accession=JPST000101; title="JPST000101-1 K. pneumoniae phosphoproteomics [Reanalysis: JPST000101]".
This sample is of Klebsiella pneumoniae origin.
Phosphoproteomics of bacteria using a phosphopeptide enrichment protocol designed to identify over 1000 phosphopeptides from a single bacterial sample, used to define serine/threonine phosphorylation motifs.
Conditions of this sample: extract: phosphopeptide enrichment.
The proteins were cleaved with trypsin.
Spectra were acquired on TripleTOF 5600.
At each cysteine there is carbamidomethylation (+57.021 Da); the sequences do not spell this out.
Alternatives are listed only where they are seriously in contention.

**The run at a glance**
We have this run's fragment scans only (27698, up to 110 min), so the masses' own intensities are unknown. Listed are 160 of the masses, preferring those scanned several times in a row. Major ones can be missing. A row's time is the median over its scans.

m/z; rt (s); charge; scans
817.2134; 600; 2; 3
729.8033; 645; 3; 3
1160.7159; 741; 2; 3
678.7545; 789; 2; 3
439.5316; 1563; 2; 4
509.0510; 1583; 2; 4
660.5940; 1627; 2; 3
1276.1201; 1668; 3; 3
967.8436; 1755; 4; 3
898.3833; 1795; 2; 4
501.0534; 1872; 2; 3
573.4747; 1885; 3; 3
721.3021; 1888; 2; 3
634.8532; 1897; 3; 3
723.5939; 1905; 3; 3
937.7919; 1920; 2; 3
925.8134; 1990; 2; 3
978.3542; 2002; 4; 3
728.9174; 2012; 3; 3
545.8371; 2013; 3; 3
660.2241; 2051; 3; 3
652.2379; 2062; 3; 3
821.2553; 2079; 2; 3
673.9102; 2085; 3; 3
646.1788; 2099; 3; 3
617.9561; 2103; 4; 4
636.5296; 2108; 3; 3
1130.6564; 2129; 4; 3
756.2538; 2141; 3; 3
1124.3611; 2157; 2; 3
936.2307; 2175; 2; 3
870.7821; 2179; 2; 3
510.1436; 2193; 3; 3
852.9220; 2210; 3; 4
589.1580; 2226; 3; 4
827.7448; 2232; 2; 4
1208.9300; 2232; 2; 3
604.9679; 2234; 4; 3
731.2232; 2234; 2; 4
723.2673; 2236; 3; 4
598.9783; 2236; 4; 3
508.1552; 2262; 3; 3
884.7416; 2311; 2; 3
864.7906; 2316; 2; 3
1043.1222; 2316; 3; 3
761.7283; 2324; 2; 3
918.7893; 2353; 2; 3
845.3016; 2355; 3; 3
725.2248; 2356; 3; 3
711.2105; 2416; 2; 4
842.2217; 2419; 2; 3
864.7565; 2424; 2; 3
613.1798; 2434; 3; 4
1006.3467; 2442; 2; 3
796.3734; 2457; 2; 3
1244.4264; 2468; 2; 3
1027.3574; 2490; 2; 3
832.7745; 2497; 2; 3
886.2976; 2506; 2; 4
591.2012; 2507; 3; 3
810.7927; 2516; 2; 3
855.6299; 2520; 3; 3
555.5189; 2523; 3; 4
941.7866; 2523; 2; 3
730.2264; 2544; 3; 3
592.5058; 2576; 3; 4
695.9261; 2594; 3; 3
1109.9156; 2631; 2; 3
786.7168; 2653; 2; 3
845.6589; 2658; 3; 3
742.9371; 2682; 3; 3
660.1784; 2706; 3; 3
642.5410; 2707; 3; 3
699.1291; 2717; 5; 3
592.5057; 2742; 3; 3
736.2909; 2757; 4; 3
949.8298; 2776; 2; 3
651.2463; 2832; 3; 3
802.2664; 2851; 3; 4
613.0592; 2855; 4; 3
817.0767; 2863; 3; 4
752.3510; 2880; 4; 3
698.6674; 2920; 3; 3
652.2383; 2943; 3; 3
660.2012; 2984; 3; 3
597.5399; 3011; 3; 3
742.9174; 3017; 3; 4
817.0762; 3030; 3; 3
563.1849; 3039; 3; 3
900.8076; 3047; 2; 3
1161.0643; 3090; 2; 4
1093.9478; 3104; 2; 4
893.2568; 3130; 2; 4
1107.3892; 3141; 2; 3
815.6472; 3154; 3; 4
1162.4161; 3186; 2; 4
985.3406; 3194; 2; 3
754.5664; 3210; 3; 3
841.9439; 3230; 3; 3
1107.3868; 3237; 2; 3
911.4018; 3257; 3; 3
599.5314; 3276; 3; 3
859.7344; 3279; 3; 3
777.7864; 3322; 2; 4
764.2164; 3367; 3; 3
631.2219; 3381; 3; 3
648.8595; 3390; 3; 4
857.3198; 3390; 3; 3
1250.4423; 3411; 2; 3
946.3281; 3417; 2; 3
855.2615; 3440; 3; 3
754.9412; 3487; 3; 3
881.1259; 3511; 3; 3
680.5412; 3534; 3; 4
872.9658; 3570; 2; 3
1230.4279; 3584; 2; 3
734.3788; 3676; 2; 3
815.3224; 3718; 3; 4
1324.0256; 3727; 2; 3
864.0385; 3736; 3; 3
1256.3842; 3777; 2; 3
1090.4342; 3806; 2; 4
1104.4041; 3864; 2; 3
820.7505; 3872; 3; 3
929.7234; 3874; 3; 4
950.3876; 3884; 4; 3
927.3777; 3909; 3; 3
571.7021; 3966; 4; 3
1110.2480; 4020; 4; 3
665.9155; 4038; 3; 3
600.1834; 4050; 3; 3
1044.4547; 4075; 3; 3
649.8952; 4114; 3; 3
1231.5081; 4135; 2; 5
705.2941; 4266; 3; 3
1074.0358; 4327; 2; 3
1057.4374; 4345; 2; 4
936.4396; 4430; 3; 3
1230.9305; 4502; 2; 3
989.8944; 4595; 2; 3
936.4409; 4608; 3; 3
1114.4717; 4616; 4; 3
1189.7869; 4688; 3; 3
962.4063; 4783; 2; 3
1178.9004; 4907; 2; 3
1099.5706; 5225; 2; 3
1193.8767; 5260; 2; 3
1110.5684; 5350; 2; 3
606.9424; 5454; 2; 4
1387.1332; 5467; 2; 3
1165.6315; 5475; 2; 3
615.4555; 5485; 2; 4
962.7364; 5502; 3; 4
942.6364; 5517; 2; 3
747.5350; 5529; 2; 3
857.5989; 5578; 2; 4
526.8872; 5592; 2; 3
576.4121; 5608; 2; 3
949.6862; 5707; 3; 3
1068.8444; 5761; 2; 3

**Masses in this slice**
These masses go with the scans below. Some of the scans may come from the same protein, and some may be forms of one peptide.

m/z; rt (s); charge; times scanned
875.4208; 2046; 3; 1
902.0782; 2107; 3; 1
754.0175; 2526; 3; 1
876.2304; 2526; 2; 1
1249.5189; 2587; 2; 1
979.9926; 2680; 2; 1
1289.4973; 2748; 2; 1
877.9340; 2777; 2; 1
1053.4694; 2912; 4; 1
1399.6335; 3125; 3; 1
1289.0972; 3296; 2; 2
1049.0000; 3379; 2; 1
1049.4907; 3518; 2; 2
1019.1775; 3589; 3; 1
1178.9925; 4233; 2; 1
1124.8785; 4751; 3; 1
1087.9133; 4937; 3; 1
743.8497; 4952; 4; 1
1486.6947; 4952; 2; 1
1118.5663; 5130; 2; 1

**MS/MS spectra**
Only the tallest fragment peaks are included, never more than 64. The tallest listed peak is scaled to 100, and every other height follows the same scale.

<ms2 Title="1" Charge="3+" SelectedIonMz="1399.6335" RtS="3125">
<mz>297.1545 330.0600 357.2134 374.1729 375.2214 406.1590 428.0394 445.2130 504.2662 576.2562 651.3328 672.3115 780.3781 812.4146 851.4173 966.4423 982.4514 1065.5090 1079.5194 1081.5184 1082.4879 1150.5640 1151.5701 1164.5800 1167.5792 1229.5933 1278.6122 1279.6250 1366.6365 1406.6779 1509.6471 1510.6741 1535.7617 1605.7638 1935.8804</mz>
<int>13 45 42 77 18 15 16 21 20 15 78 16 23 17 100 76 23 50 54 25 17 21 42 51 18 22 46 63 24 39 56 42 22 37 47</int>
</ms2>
What it could be: {"LMEIAQQQHAQQQAGSADAQAS(ph)NAKDDDVVDAEFEEVK with an M+2 precursor": "65%", "LMEIAQQQHAQQQAGS(ph)ADAQASNAKDDDVVDAEFEEVK with an M+2 precursor": "15%", "LMEIAQQQHAQQQAGSADAQAS(ph)N(deam)AKDDDVVDAEFEEVK with an M+1 precursor": "5%"}
From: Chaperone protein DnaK (dnaK, A6T4F4)
Assignments (top candidate): 851.4173 = y7+, 651.3328 = y5+, 374.1729 = b3+, 966.4423 = y8+, 1279.6250 = y11+, 1509.6471 = y13+, 1079.5194 = b9+, 1164.5800 = y10+, 1065.5090 = y9+, 1935.8804 = b18+, 1278.6122 = b11+, 1151.5701 = b10+ 13C, 357.2134 = y3-H2O+, 1406.6779 = b12+, 1605.7638 = b14+, 1081.5184 = y20-H3PO4++, 780.3781 = y6+, 445.2130 = int(MEIA), 1150.5640 = b10+, 504.2662 = y4+, 375.2214 = y3+, 406.1590 = int(EFE)

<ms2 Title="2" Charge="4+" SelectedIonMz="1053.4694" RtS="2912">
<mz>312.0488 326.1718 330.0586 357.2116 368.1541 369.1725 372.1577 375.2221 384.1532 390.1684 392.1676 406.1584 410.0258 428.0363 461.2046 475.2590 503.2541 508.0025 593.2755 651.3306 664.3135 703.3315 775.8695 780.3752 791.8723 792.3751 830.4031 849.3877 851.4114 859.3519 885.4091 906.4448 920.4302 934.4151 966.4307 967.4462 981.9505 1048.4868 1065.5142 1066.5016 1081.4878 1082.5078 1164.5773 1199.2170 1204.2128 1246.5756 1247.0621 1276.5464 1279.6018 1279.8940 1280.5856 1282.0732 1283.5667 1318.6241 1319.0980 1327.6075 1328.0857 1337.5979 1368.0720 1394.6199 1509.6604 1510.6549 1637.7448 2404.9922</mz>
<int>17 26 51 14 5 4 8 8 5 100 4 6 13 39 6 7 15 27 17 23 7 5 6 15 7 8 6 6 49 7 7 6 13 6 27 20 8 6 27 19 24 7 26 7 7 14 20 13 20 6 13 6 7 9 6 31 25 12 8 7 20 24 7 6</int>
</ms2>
What it could be: {"LM(ox)EIAQQQHAQQQAGSADAQAS(ph)NAKDDDVVDAEFEEVK": "85%", "anything else": "15%"}
From: Chaperone protein DnaK (dnaK, A6T4F4)
Assignments: 390.1684 = b3+, 851.4114 = y7+, 1065.5142 = y9+, 966.4307 = y8+, 1164.5773 = y10+, 326.1718 = y5++, 1510.6549 = y13+ 13C, 1081.4878 = y20-H3PO4++, 651.3306 = y5+, 1279.6018 = y11+, 967.4462 = b18-H2O++, 1509.6604 = y13+, 780.3752 = y6+, 503.2541 = b4+, 357.2116 = y3-H2O+, 981.9505 = y18-H3PO4++, 375.2221 = y3+, 372.1577 = b3-H2O+, 1394.6199 = y12+, 1637.7448 = y14+, 475.2590 = a4+, 1048.4868 = y9-NH3+, 1282.0732 = y25-H3PO4++, 406.1584 = int(EFE), 775.8695 = b13++, 461.2046 = int(M(ox)EIA), 830.4031 = b7+, 703.3315 = b12-NH3++

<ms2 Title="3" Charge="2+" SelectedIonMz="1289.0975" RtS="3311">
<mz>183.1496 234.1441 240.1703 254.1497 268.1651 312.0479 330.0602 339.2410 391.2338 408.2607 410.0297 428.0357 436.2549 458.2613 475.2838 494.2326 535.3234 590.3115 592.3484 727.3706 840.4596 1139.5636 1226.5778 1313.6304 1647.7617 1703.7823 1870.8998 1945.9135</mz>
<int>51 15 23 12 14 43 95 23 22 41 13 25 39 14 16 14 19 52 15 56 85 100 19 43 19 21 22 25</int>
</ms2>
What it could be: {"VGPIS(ph)VGPSGGEFSSPSDLHDQLSK": "85%", "VGPISVGPS(ph)GGEFSSPSDLHDQLSK": "15%"}
The site of the modification is ambiguous.
From: DUF1471 domain-containing protein (H7U16_09620, A0A7X1HWT5)
Assignments (top candidate): 1139.5636 = y10+, 840.4596 = y7+, 727.3706 = y6+, 590.3115 = y5+, 1313.6304 = y12+, 436.2549 = b5-H3PO4+, 1703.7823 = y16+, 535.3234 = b6-H3PO4+, 475.2838 = y4+, 592.3484 = b7-H3PO4+, 234.1441 = y2+, 494.2326 = int(LHDQ), 268.1651 = int(GPI), 458.2613 = y4-NH3+, 254.1497 = b3+

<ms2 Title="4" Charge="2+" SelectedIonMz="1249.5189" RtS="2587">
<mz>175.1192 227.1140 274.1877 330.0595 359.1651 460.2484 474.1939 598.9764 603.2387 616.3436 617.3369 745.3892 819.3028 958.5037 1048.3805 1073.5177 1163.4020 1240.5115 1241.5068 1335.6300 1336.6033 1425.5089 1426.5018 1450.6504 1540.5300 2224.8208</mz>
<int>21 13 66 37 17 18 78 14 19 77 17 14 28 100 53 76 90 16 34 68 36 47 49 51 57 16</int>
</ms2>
What it could be: {"SRDDESENDDFDDNVEGVGEVR": "99%"}
From: Cell division protein ZipA (zipA, A6TC48)
Assignments: 958.5037 = y9+, 1163.4020 = b10+, 474.1939 = b4+, 616.3436 = y6+, 1073.5177 = y10+, 1335.6300 = y12+, 274.1877 = y2+, 1540.5300 = b13+, 1048.3805 = b9+, 1450.6504 = y13+, 1426.5018 = b12+ 13C, 1425.5089 = b12+, 819.3028 = b7+, 175.1192 = y1+, 603.2387 = b5+, 460.2484 = y4+, 359.1651 = b3+, 2224.8208 = b20+, 1240.5115 = parent-H2O++, 745.3892 = y7+, 227.1140 = b2-NH3+

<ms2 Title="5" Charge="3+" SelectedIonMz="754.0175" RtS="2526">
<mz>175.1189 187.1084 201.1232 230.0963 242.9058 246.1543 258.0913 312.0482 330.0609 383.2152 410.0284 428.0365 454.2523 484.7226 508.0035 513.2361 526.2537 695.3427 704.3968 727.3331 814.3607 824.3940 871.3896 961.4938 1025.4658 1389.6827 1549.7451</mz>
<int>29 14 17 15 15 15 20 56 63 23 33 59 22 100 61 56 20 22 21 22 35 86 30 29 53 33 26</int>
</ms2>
What it could be: {"VDLDGNPCGELEEQHIAHAR": "90%"}
From: RNA chaperone ProQ (proQ, A6TB02)
Assignments: 1389.6827 = y12+, 961.4938 = y8+, 175.1189 = y1+, 383.2152 = y3+, 454.2523 = y4+, 695.3427 = y12++, 704.3968 = y6+, 246.1543 = y2+, 187.1084 = a2+

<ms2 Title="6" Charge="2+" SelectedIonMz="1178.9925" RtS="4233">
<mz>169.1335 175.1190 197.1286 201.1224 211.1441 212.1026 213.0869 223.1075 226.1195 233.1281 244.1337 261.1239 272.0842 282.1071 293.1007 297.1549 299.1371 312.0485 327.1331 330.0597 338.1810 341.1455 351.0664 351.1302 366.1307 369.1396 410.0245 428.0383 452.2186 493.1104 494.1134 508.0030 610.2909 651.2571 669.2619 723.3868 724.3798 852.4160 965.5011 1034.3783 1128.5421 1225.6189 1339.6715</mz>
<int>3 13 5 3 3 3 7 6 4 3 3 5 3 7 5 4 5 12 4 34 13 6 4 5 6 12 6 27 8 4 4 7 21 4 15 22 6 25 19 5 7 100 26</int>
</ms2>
What it could be: {"SYDPDS(ph)SWNPYLELSANYR": "50%", "SYDPDSS(ph)WNPYLELSANYR": "45%"}
The site of the modification is ambiguous.
From: MipA/OmpV family protein (H7U16_13270, A0A7X1LMN0)
Assignments (top candidate): 1225.6189 = y10+, 1339.6715 = y11+, 852.4160 = y7+, 723.3868 = y6+, 610.2909 = y5+, 965.5011 = y8+, 175.1190 = y1+, 338.1810 = y2+, 452.2186 = y3+, 213.0869 = int(DP), 223.1075 = a2+, 366.1307 = b3+, 1034.3783 = b9-H3PO4+, 261.1239 = int(PY), 212.1026 = int(NP), 201.1224 = int(LS), 233.1281 = int(PY-CO)

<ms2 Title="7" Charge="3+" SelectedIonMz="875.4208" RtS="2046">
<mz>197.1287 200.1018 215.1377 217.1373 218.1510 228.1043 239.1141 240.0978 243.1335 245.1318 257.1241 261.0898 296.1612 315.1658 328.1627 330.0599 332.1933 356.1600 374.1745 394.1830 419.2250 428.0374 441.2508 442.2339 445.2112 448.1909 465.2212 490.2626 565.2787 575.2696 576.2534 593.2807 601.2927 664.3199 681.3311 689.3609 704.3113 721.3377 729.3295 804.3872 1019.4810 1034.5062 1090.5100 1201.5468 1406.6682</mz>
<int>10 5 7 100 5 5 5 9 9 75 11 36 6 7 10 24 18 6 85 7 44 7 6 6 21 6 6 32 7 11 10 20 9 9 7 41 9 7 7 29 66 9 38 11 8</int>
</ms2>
What it could be: {"LMEIAQQQHAQQQAGSADAQASNAK": "90%"}
From: Chaperone protein DnaK (dnaK, A6T4F4)
Assignments: 217.1373 = a2+, 374.1745 = b3+, 245.1318 = b2+, 1019.4810 = y11+, 419.2250 = y4+, 689.3609 = y7+, 1090.5100 = y12+, 261.0898 = int(ME), 490.2626 = y5+, 804.3872 = y8+, 445.2112 = int(MEIA), 332.1933 = y3+, 1201.5468 = y13-NH3+, 257.1241 = int(QQ), 328.1627 = int(AQQ), 601.2927 = y6-NH3+, 243.1335 = int(EI), 315.1658 = y3-NH3+, 394.1830 = y8-NH3++, 215.1377 = int(EI-CO), 729.3295 = y15-NH3++, 465.2212 = int(QQHA), 356.1600 = b3-H2O+, 200.1018 = int(AQ), 218.1510 = y2+

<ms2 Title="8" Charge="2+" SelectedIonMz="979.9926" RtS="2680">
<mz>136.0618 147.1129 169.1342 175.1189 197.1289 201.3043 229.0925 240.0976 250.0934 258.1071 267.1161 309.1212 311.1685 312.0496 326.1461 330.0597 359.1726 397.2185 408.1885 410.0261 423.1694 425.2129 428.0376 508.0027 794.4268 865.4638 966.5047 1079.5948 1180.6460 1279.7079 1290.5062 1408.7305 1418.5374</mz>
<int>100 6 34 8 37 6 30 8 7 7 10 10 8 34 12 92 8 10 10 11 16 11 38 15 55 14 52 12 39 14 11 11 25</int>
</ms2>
What it could be: {"M(ox)FQQEVTITAPNGLHTR": "99%"}
From: Phosphocarrier protein HPr (ptsH, P16481)
Assignments: 794.4268 = y7+, 966.5047 = y9+, 1180.6460 = y11+, 423.1694 = b3+, 865.4638 = y8+, 1279.7079 = y12+, 1079.5948 = y10+, 267.1161 = a2+, 359.1726 = b3-CH4SO+, 175.1189 = y1+

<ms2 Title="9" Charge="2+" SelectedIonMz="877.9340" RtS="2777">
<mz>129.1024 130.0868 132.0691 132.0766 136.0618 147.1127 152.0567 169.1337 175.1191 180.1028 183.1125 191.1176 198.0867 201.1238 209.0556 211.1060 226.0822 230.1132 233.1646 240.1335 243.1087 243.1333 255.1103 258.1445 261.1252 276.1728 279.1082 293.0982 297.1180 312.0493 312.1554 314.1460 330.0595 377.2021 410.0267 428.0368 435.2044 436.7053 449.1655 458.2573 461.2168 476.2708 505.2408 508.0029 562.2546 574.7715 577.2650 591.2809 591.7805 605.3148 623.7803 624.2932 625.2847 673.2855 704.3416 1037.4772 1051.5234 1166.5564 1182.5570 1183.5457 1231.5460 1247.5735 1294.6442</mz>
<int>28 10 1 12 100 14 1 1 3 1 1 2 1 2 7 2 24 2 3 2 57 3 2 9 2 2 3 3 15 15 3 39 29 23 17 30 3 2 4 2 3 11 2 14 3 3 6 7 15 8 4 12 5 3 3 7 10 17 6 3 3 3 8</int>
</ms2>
What it could be: {"NQAFKN(deam)GEFIEVTEK": "99%"}
From: Alkyl hydroperoxide reductase C (ahpC, A6T679)
Assignments: 243.1087 = b2+, 314.1460 = b3+, 129.1024 = y1-H2O+, 226.0822 = b2-NH3+, 377.2021 = y3+, 1166.5564 = y10+, 297.1180 = b3-NH3+, 147.1127 = y1+, 476.2708 = y4+, 130.0868 = y1-NH3+, 1051.5234 = y9+, 258.1445 = y2-H2O+, 605.3148 = y5+, 1294.6442 = y11+, 1037.4772 = b9+, 449.1655 = int(N(deam)GEF), 243.1333 = int(IE), 704.3416 = b6+, 574.7715 = y10-H2O++, 461.2168 = b4+, 276.1728 = int(FK), 458.2573 = y4-H2O+, 201.1238 = int(VT), 183.1125 = int(VT-H2O)

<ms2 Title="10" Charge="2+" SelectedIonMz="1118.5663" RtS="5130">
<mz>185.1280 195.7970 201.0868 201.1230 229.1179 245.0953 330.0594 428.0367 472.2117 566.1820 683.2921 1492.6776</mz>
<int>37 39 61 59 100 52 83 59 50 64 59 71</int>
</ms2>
What it could be: {"EAAIAKCRINHAAVSATHCR": "50%", "anything else": "50%"}
From: Phage/conjugal plasmid C-4 type zinc finger protein, TraR family (SAMEA3649733_03197, A0ABD7NTE6), if the peptide is right
Assignments: 201.0868 = b2+, 472.2117 = y3+

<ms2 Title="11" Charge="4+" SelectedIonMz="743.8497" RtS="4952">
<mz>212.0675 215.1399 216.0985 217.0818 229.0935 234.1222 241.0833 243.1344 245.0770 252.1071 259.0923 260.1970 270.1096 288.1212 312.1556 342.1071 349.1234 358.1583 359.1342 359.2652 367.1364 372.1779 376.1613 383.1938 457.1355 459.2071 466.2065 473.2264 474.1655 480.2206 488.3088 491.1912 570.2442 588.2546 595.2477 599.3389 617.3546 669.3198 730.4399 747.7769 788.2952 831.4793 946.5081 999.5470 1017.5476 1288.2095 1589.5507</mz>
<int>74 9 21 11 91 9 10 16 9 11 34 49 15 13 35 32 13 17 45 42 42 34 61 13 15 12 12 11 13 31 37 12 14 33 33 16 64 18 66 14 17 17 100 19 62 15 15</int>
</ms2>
What it could be: {"NNFDENAEDIHNDVSQLADTLEEVLK": "90%"}
From: Membrane protein (elaB_2, A0A2X3CV86)
Assignments: 946.5081 = y8+, 229.0935 = b2+, 212.0675 = b2-NH3+, 730.4399 = y6+, 617.3546 = y5+, 1017.5476 = y9+, 376.1613 = b3+, 260.1970 = y2+, 359.1342 = b3-NH3+, 359.2652 = y3+, 367.1364 = int(HND), 488.3088 = y4+, 372.1779 = int(LEE), 259.0923 = int(EE), 480.2206 = int(DIHN), 216.0985 = int(SQ), 999.5470 = y9-H2O+, 788.2952 = b7-NH3+, 831.4793 = y7+, 358.1583 = int(EDI), 243.1344 = int(LE), 599.3389 = y5-H2O+, 270.1096 = int(ADT-H2O), 474.1655 = b4-NH3+, 288.1212 = int(ADT), 459.2071 = int(DTLE), 466.2065 = int(HNDV), 491.1912 = b4+, 217.0818 = int(DT), 473.2264 = int(TLEE), 252.1071 = int(HN), 241.0833 = int(EE-H2O), 215.1399 = int(TL), 245.0770 = int(DE)

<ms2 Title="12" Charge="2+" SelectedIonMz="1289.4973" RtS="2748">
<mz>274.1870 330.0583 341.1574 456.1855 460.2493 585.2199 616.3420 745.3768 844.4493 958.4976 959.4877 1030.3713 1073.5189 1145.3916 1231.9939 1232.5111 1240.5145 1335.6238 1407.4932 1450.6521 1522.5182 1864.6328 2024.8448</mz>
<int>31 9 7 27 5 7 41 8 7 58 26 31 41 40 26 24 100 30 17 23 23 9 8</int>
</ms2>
Against scan 4, this peptide measures about 79.96 Da heavier. Shared peaks include scan 4's y2+, y4+, y6+, y7+, y9+, y10+, y12+ and y13+.
What it could be: {"S(ph)RDDESENDDFDDNVEGVGEVR": "95%"}
From: Cell division protein ZipA (zipA, A6TC48)
Assignments: 1240.5145 = parent-H3PO4++, 958.4976 = y9+, 1073.5189 = y10+, 616.3420 = y6+, 1145.3916 = b10-H3PO4+, 1030.3713 = b9-H3PO4+, 274.1870 = y2+, 1335.6238 = y12+, 456.1855 = b4-H3PO4+, 1522.5182 = b13-H3PO4+, 1450.6521 = y13+, 1407.4932 = b12-H3PO4+, 2024.8448 = y18+, 745.3768 = y7+, 585.2199 = b5-H3PO4+, 844.4493 = y8+, 341.1574 = b3-H3PO4+, 460.2493 = y4+

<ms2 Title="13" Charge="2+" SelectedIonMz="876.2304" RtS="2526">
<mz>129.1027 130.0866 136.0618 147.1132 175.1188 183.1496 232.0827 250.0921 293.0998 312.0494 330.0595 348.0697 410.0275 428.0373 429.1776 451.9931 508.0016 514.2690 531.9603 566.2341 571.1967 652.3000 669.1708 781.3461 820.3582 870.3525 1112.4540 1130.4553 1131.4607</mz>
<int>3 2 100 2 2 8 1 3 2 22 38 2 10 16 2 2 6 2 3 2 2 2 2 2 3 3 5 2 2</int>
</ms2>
What it could be: unidentified

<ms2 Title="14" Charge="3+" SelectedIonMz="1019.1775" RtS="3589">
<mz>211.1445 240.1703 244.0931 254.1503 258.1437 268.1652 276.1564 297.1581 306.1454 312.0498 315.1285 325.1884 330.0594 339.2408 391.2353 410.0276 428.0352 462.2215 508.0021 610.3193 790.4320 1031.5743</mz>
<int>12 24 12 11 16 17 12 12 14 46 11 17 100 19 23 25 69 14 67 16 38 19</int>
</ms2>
What it could be: {"VGPISVGPSGGEFSSPSDLHDQLSKLADEK with an M+2 precursor": "60%", "anything else": "40%"}
From: DUF1471 domain-containing protein (H7U16_09620, A0A7X1HWT5), if the peptide is right
Assignments: 790.4320 = y7+, 1031.5743 = y9+, 258.1437 = y2-H2O+, 462.2215 = y4+, 276.1564 = y2+, 254.1503 = b3+

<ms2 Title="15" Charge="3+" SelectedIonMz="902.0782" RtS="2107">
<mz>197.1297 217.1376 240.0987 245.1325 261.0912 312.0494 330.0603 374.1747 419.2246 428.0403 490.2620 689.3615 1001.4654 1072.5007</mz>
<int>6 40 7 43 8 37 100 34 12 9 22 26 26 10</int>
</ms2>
Relative to scan 7, this peptide measures about 79.97 Da heavier. Recurring here: that scan's b2+, b3+, y4+, y5+ and y7+.
What it could be: {"LMEIAQQQHAQQQAGS(ph)ADAQASNAK": "90%"}
From: Chaperone protein DnaK (dnaK, A6T4F4)
Assignments: 245.1325 = b2+, 217.1376 = a2+, 374.1747 = b3+, 689.3615 = y7+, 1001.4654 = y11-H3PO4+, 490.2620 = y5+, 419.2246 = y4+, 1072.5007 = y12-H3PO4+, 261.0912 = int(ME)

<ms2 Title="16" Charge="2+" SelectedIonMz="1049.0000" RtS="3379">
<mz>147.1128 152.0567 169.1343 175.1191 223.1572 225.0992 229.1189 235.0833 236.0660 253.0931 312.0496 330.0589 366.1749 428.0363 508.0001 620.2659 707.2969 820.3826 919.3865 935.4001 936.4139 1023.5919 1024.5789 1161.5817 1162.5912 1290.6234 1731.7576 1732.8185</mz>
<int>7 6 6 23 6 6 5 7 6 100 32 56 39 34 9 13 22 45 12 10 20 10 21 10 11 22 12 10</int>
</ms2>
What it could be: {"DHLNGNGVEIIDISPMGCR": "99%"}
From: S-ribosylhomocysteine lyase (luxS, A0A378ACB2)
Assignments: 253.0931 = b2+, 820.3826 = y7+, 366.1749 = b3+, 175.1191 = y1+, 707.2969 = y6+, 1290.6234 = y11+, 936.4139 = b9+, 620.2659 = y5+, 919.3865 = b9-NH3+, 1162.5912 = b11+, 1161.5817 = y10+, 935.4001 = y8+, 235.0833 = b2-H2O+, 225.0992 = a2+, 229.1189 = int(VE)

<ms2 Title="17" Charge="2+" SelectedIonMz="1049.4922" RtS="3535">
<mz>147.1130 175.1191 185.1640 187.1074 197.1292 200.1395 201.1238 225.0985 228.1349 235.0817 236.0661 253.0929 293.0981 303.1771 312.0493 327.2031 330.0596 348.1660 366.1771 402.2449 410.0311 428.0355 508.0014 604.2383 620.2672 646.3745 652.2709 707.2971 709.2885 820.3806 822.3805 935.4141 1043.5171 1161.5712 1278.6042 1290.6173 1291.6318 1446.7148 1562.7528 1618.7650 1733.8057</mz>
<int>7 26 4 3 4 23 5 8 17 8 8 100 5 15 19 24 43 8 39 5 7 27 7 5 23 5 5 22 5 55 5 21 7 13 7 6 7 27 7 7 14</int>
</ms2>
Against scan 16, this peptide measures about 0.98 Da heavier. Shared peaks include scan 16's b3+, y1+, y5+, y6+, y7+, y8+, y10+ and y11+.
What it could be: {"DHLNGN(deam)GVEIIDISPMGCR": "90%", "DHLN(deam)GNGVEIIDISPMGCR": "5%"}
The site of the modification is ambiguous.
From: S-ribosylhomocysteine lyase (luxS, A0A378ACB2)
Assignments (top candidate): 253.0929 = b2+, 820.3806 = y7+, 366.1771 = b3+, 1446.7148 = y13+, 175.1191 = y1+, 620.2672 = y5+, 200.1395 = int(LN-CO), 707.2971 = y6+, 935.4141 = y8+, 228.1349 = int(LN), 1161.5712 = y10+, 235.0817 = b2-H2O+, 225.0985 = a2+, 348.1660 = b3-H2O+, 1618.7650 = y15+, 1291.6318 = y11+ 13C, 1278.6042 = b12+, 1290.6173 = y11+, 709.2885 = b7+, 652.2709 = b6+, 201.1238 = int(IS)

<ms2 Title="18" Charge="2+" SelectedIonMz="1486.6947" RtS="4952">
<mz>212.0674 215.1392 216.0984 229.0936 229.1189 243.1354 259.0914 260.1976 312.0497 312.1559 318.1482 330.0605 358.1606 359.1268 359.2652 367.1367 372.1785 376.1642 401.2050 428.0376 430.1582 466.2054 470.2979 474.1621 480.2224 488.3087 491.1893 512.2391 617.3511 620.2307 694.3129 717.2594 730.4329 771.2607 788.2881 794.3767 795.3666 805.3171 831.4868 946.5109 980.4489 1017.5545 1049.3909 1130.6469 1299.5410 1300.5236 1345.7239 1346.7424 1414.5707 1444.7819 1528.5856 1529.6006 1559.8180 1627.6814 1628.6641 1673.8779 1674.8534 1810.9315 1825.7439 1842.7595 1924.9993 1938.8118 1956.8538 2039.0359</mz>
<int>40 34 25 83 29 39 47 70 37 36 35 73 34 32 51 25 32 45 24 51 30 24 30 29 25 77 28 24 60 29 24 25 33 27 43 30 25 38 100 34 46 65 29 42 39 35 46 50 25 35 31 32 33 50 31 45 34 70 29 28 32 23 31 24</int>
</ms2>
The same neutral mass as scan 11, in a different charge state and at about the same time. Recurring here: scan 11's y2+, y3+, y4+, y5+, y6+, y7+, y8+ and y9+.
What it could be: {"NNFDENAEDIHNDVSQLADTLEEVLK": "99%"}
From: Membrane protein (elaB_2, A0A2X3CV86)
Assignments: 831.4868 = y7+, 229.0936 = b2+, 488.3087 = y4+, 1810.9315 = y16+, 260.1976 = y2+, 1017.5545 = y9+, 617.3511 = y5+, 359.2652 = y3+, 1627.6814 = b14+, 259.0914 = int(EE), 1345.7239 = y12+, 1673.8779 = y15+, 376.1642 = b3+, 788.2881 = b7-NH3+, 1130.6469 = y10+, 212.0674 = b2-NH3+, 243.1354 = int(LE), 1299.5410 = b11+, 805.3171 = b7+, 1444.7819 = y13+, 215.1392 = int(TL), 358.1606 = int(EDI), 946.5109 = y8+, 730.4329 = y6+, 1559.8180 = y14+, 372.1785 = int(LEE), 1529.6006 = b13+ 13C, 1528.5856 = b13+, 430.1582 = int(DENA), 470.2979 = y4-H2O+, 474.1621 = b4-NH3+, 620.2307 = b5+, 1049.3909 = b9+, 1825.7439 = b16-NH3+, 229.1189 = int(DI), 1842.7595 = b16+, 491.1893 = b4+, 367.1367 = int(HND), 480.2224 = int(DIHN), 216.0984 = int(SQ), 717.2594 = b6-NH3+, 401.2050 = int(LADT), 2039.0359 = y18+, 466.2054 = int(HNDV), 1938.8118 = b17-NH3+

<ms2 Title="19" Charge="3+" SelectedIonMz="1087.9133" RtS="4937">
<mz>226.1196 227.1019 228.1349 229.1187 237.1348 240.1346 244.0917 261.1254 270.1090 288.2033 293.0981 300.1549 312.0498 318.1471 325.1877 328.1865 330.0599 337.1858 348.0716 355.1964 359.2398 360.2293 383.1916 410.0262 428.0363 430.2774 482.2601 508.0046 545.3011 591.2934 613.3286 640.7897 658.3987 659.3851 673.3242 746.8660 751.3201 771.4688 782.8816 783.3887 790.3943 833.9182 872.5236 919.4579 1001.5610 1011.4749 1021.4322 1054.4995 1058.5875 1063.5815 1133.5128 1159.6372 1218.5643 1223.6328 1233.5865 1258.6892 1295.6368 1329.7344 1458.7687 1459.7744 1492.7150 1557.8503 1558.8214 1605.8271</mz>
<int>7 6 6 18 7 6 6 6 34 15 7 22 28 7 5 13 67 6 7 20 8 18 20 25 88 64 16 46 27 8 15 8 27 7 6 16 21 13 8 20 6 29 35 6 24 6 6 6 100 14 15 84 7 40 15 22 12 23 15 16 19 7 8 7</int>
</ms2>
What it could be: {"IVFLPHQDLCPDGIVVEAVTGETILDAALR": "99%"}
From: 2Fe-2S ferredoxin (fdx, A0A060VR02)
Assignments: 1058.5875 = y10+, 1159.6372 = y11+, 430.2774 = y4+, 1223.6328 = b10+, 872.5236 = y8+, 270.1090 = int(PDG), 545.3011 = y5+, 658.3987 = y6+, 1001.5610 = y9+, 1329.7344 = y13+, 300.1549 = int(VEA), 1258.6892 = y12+, 751.3201 = int(PHQDLC), 383.1916 = int(PDGI), 1492.7150 = b13+, 229.1187 = int(DL), 360.2293 = b3+, 482.2601 = int(PDGIV), 1459.7744 = y14+ 13C, 746.8660 = b13++, 1458.7687 = y14+, 288.2033 = y2+, 1063.5815 = b9+, 771.4688 = y7+, 328.1865 = int(VVE), 359.2398 = y3+, 1605.8271 = b14+, 1557.8503 = y15+, 244.0917 = int(QD)

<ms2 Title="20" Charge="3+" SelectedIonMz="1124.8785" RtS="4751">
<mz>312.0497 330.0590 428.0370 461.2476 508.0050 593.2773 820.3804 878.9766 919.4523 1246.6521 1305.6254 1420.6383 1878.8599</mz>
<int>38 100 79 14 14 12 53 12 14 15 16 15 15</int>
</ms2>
What it could be: {"KMDAFIQYGIVAGVQAMQDSGLEVTEENATR with an M+1 precursor": "50%", "anything else": "50%"}
From: 3-oxoacyl-[acyl-carrier-protein] synthase 2 (fabF_3, A0A377XRE6), if the peptide is right
Assignments: 820.3804 = y7+, 1305.6254 = y12+, 1420.6383 = y13+, 1878.8599 = y17+, 461.2476 = y4+, 919.4523 = y8+, 593.2773 = b5+

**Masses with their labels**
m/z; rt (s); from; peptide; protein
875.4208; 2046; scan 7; LMEIAQQQHAQQQAGSADAQASNAK; dnaK
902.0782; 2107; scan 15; LMEIAQQQHAQQQAGS(ph)ADAQASNAK; dnaK
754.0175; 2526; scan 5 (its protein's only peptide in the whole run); VDLDGNPCGELEEQHIAHAR; proQ (rests on one peptide)
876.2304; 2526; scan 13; unknown; -
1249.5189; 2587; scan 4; SRDDESENDDFDDNVEGVGEVR; zipA
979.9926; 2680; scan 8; M(ox)FQQEVTITAPNGLHTR; ptsH
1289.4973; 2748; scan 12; S(ph)RDDESENDDFDDNVEGVGEVR; zipA
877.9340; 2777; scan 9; NQAFKN(deam)GEFIEVTEK; ahpC
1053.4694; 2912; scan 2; LM(ox)EIAQQQHAQQQAGSADAQAS(ph)NAKDDDVVDAEFEEVK; dnaK
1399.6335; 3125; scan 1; LMEIAQQQHAQQQAGSADAQAS(ph)NAKDDDVVDAEFEEVK with an M+2 precursor (modification uncertain); dnaK
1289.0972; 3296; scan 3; VGPIS(ph)VGPSGGEFSSPSDLHDQLSK (site uncertain); DUF1471 domain-containing protein (A0A7X1HWT5)
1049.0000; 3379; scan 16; DHLNGNGVEIIDISPMGCR; luxS
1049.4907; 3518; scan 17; DHLNGN(deam)GVEIIDISPMGCR (site uncertain); luxS
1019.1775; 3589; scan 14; VGPISVGPSGGEFSSPSDLHDQLSKLADEK with an M+2 precursor (uncertain); DUF1471 domain-containing protein (A0A7X1HWT5), if the peptide is right
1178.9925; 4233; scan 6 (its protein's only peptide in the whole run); SYDPDS(ph)SWNPYLELSANYR (site uncertain); MipA/OmpV family protein (A0A7X1LMN0) (rests on one peptide)
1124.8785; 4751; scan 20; KMDAFIQYGIVAGVQAMQDSGLEVTEENATR with an M+1 precursor (uncertain); 3-oxoacyl-[acyl-carrier-protein] synthase 2 (A0A377XRE6), if the peptide is right
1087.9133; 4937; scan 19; IVFLPHQDLCPDGIVVEAVTGETILDAALR; fdx
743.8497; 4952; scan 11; NNFDENAEDIHNDVSQLADTLEEVLK; Membrane protein (A0A2X3CV86)
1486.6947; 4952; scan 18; NNFDENAEDIHNDVSQLADTLEEVLK; Membrane protein (A0A2X3CV86)
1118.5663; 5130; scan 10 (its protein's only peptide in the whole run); EAAIAKCRINHAAVSATHCR (uncertain); Phage/conjugal plasmid C-4 type zinc finger protein, TraR family (A0ABD7NTE6), if the peptide is right (rests on one peptide)

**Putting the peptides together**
- Scans 1, 2, 7 and 15: 2 peptides of Chaperone protein DnaK (dnaK, A6T4F4). These scans cover residues 598-635 of its 638 residues.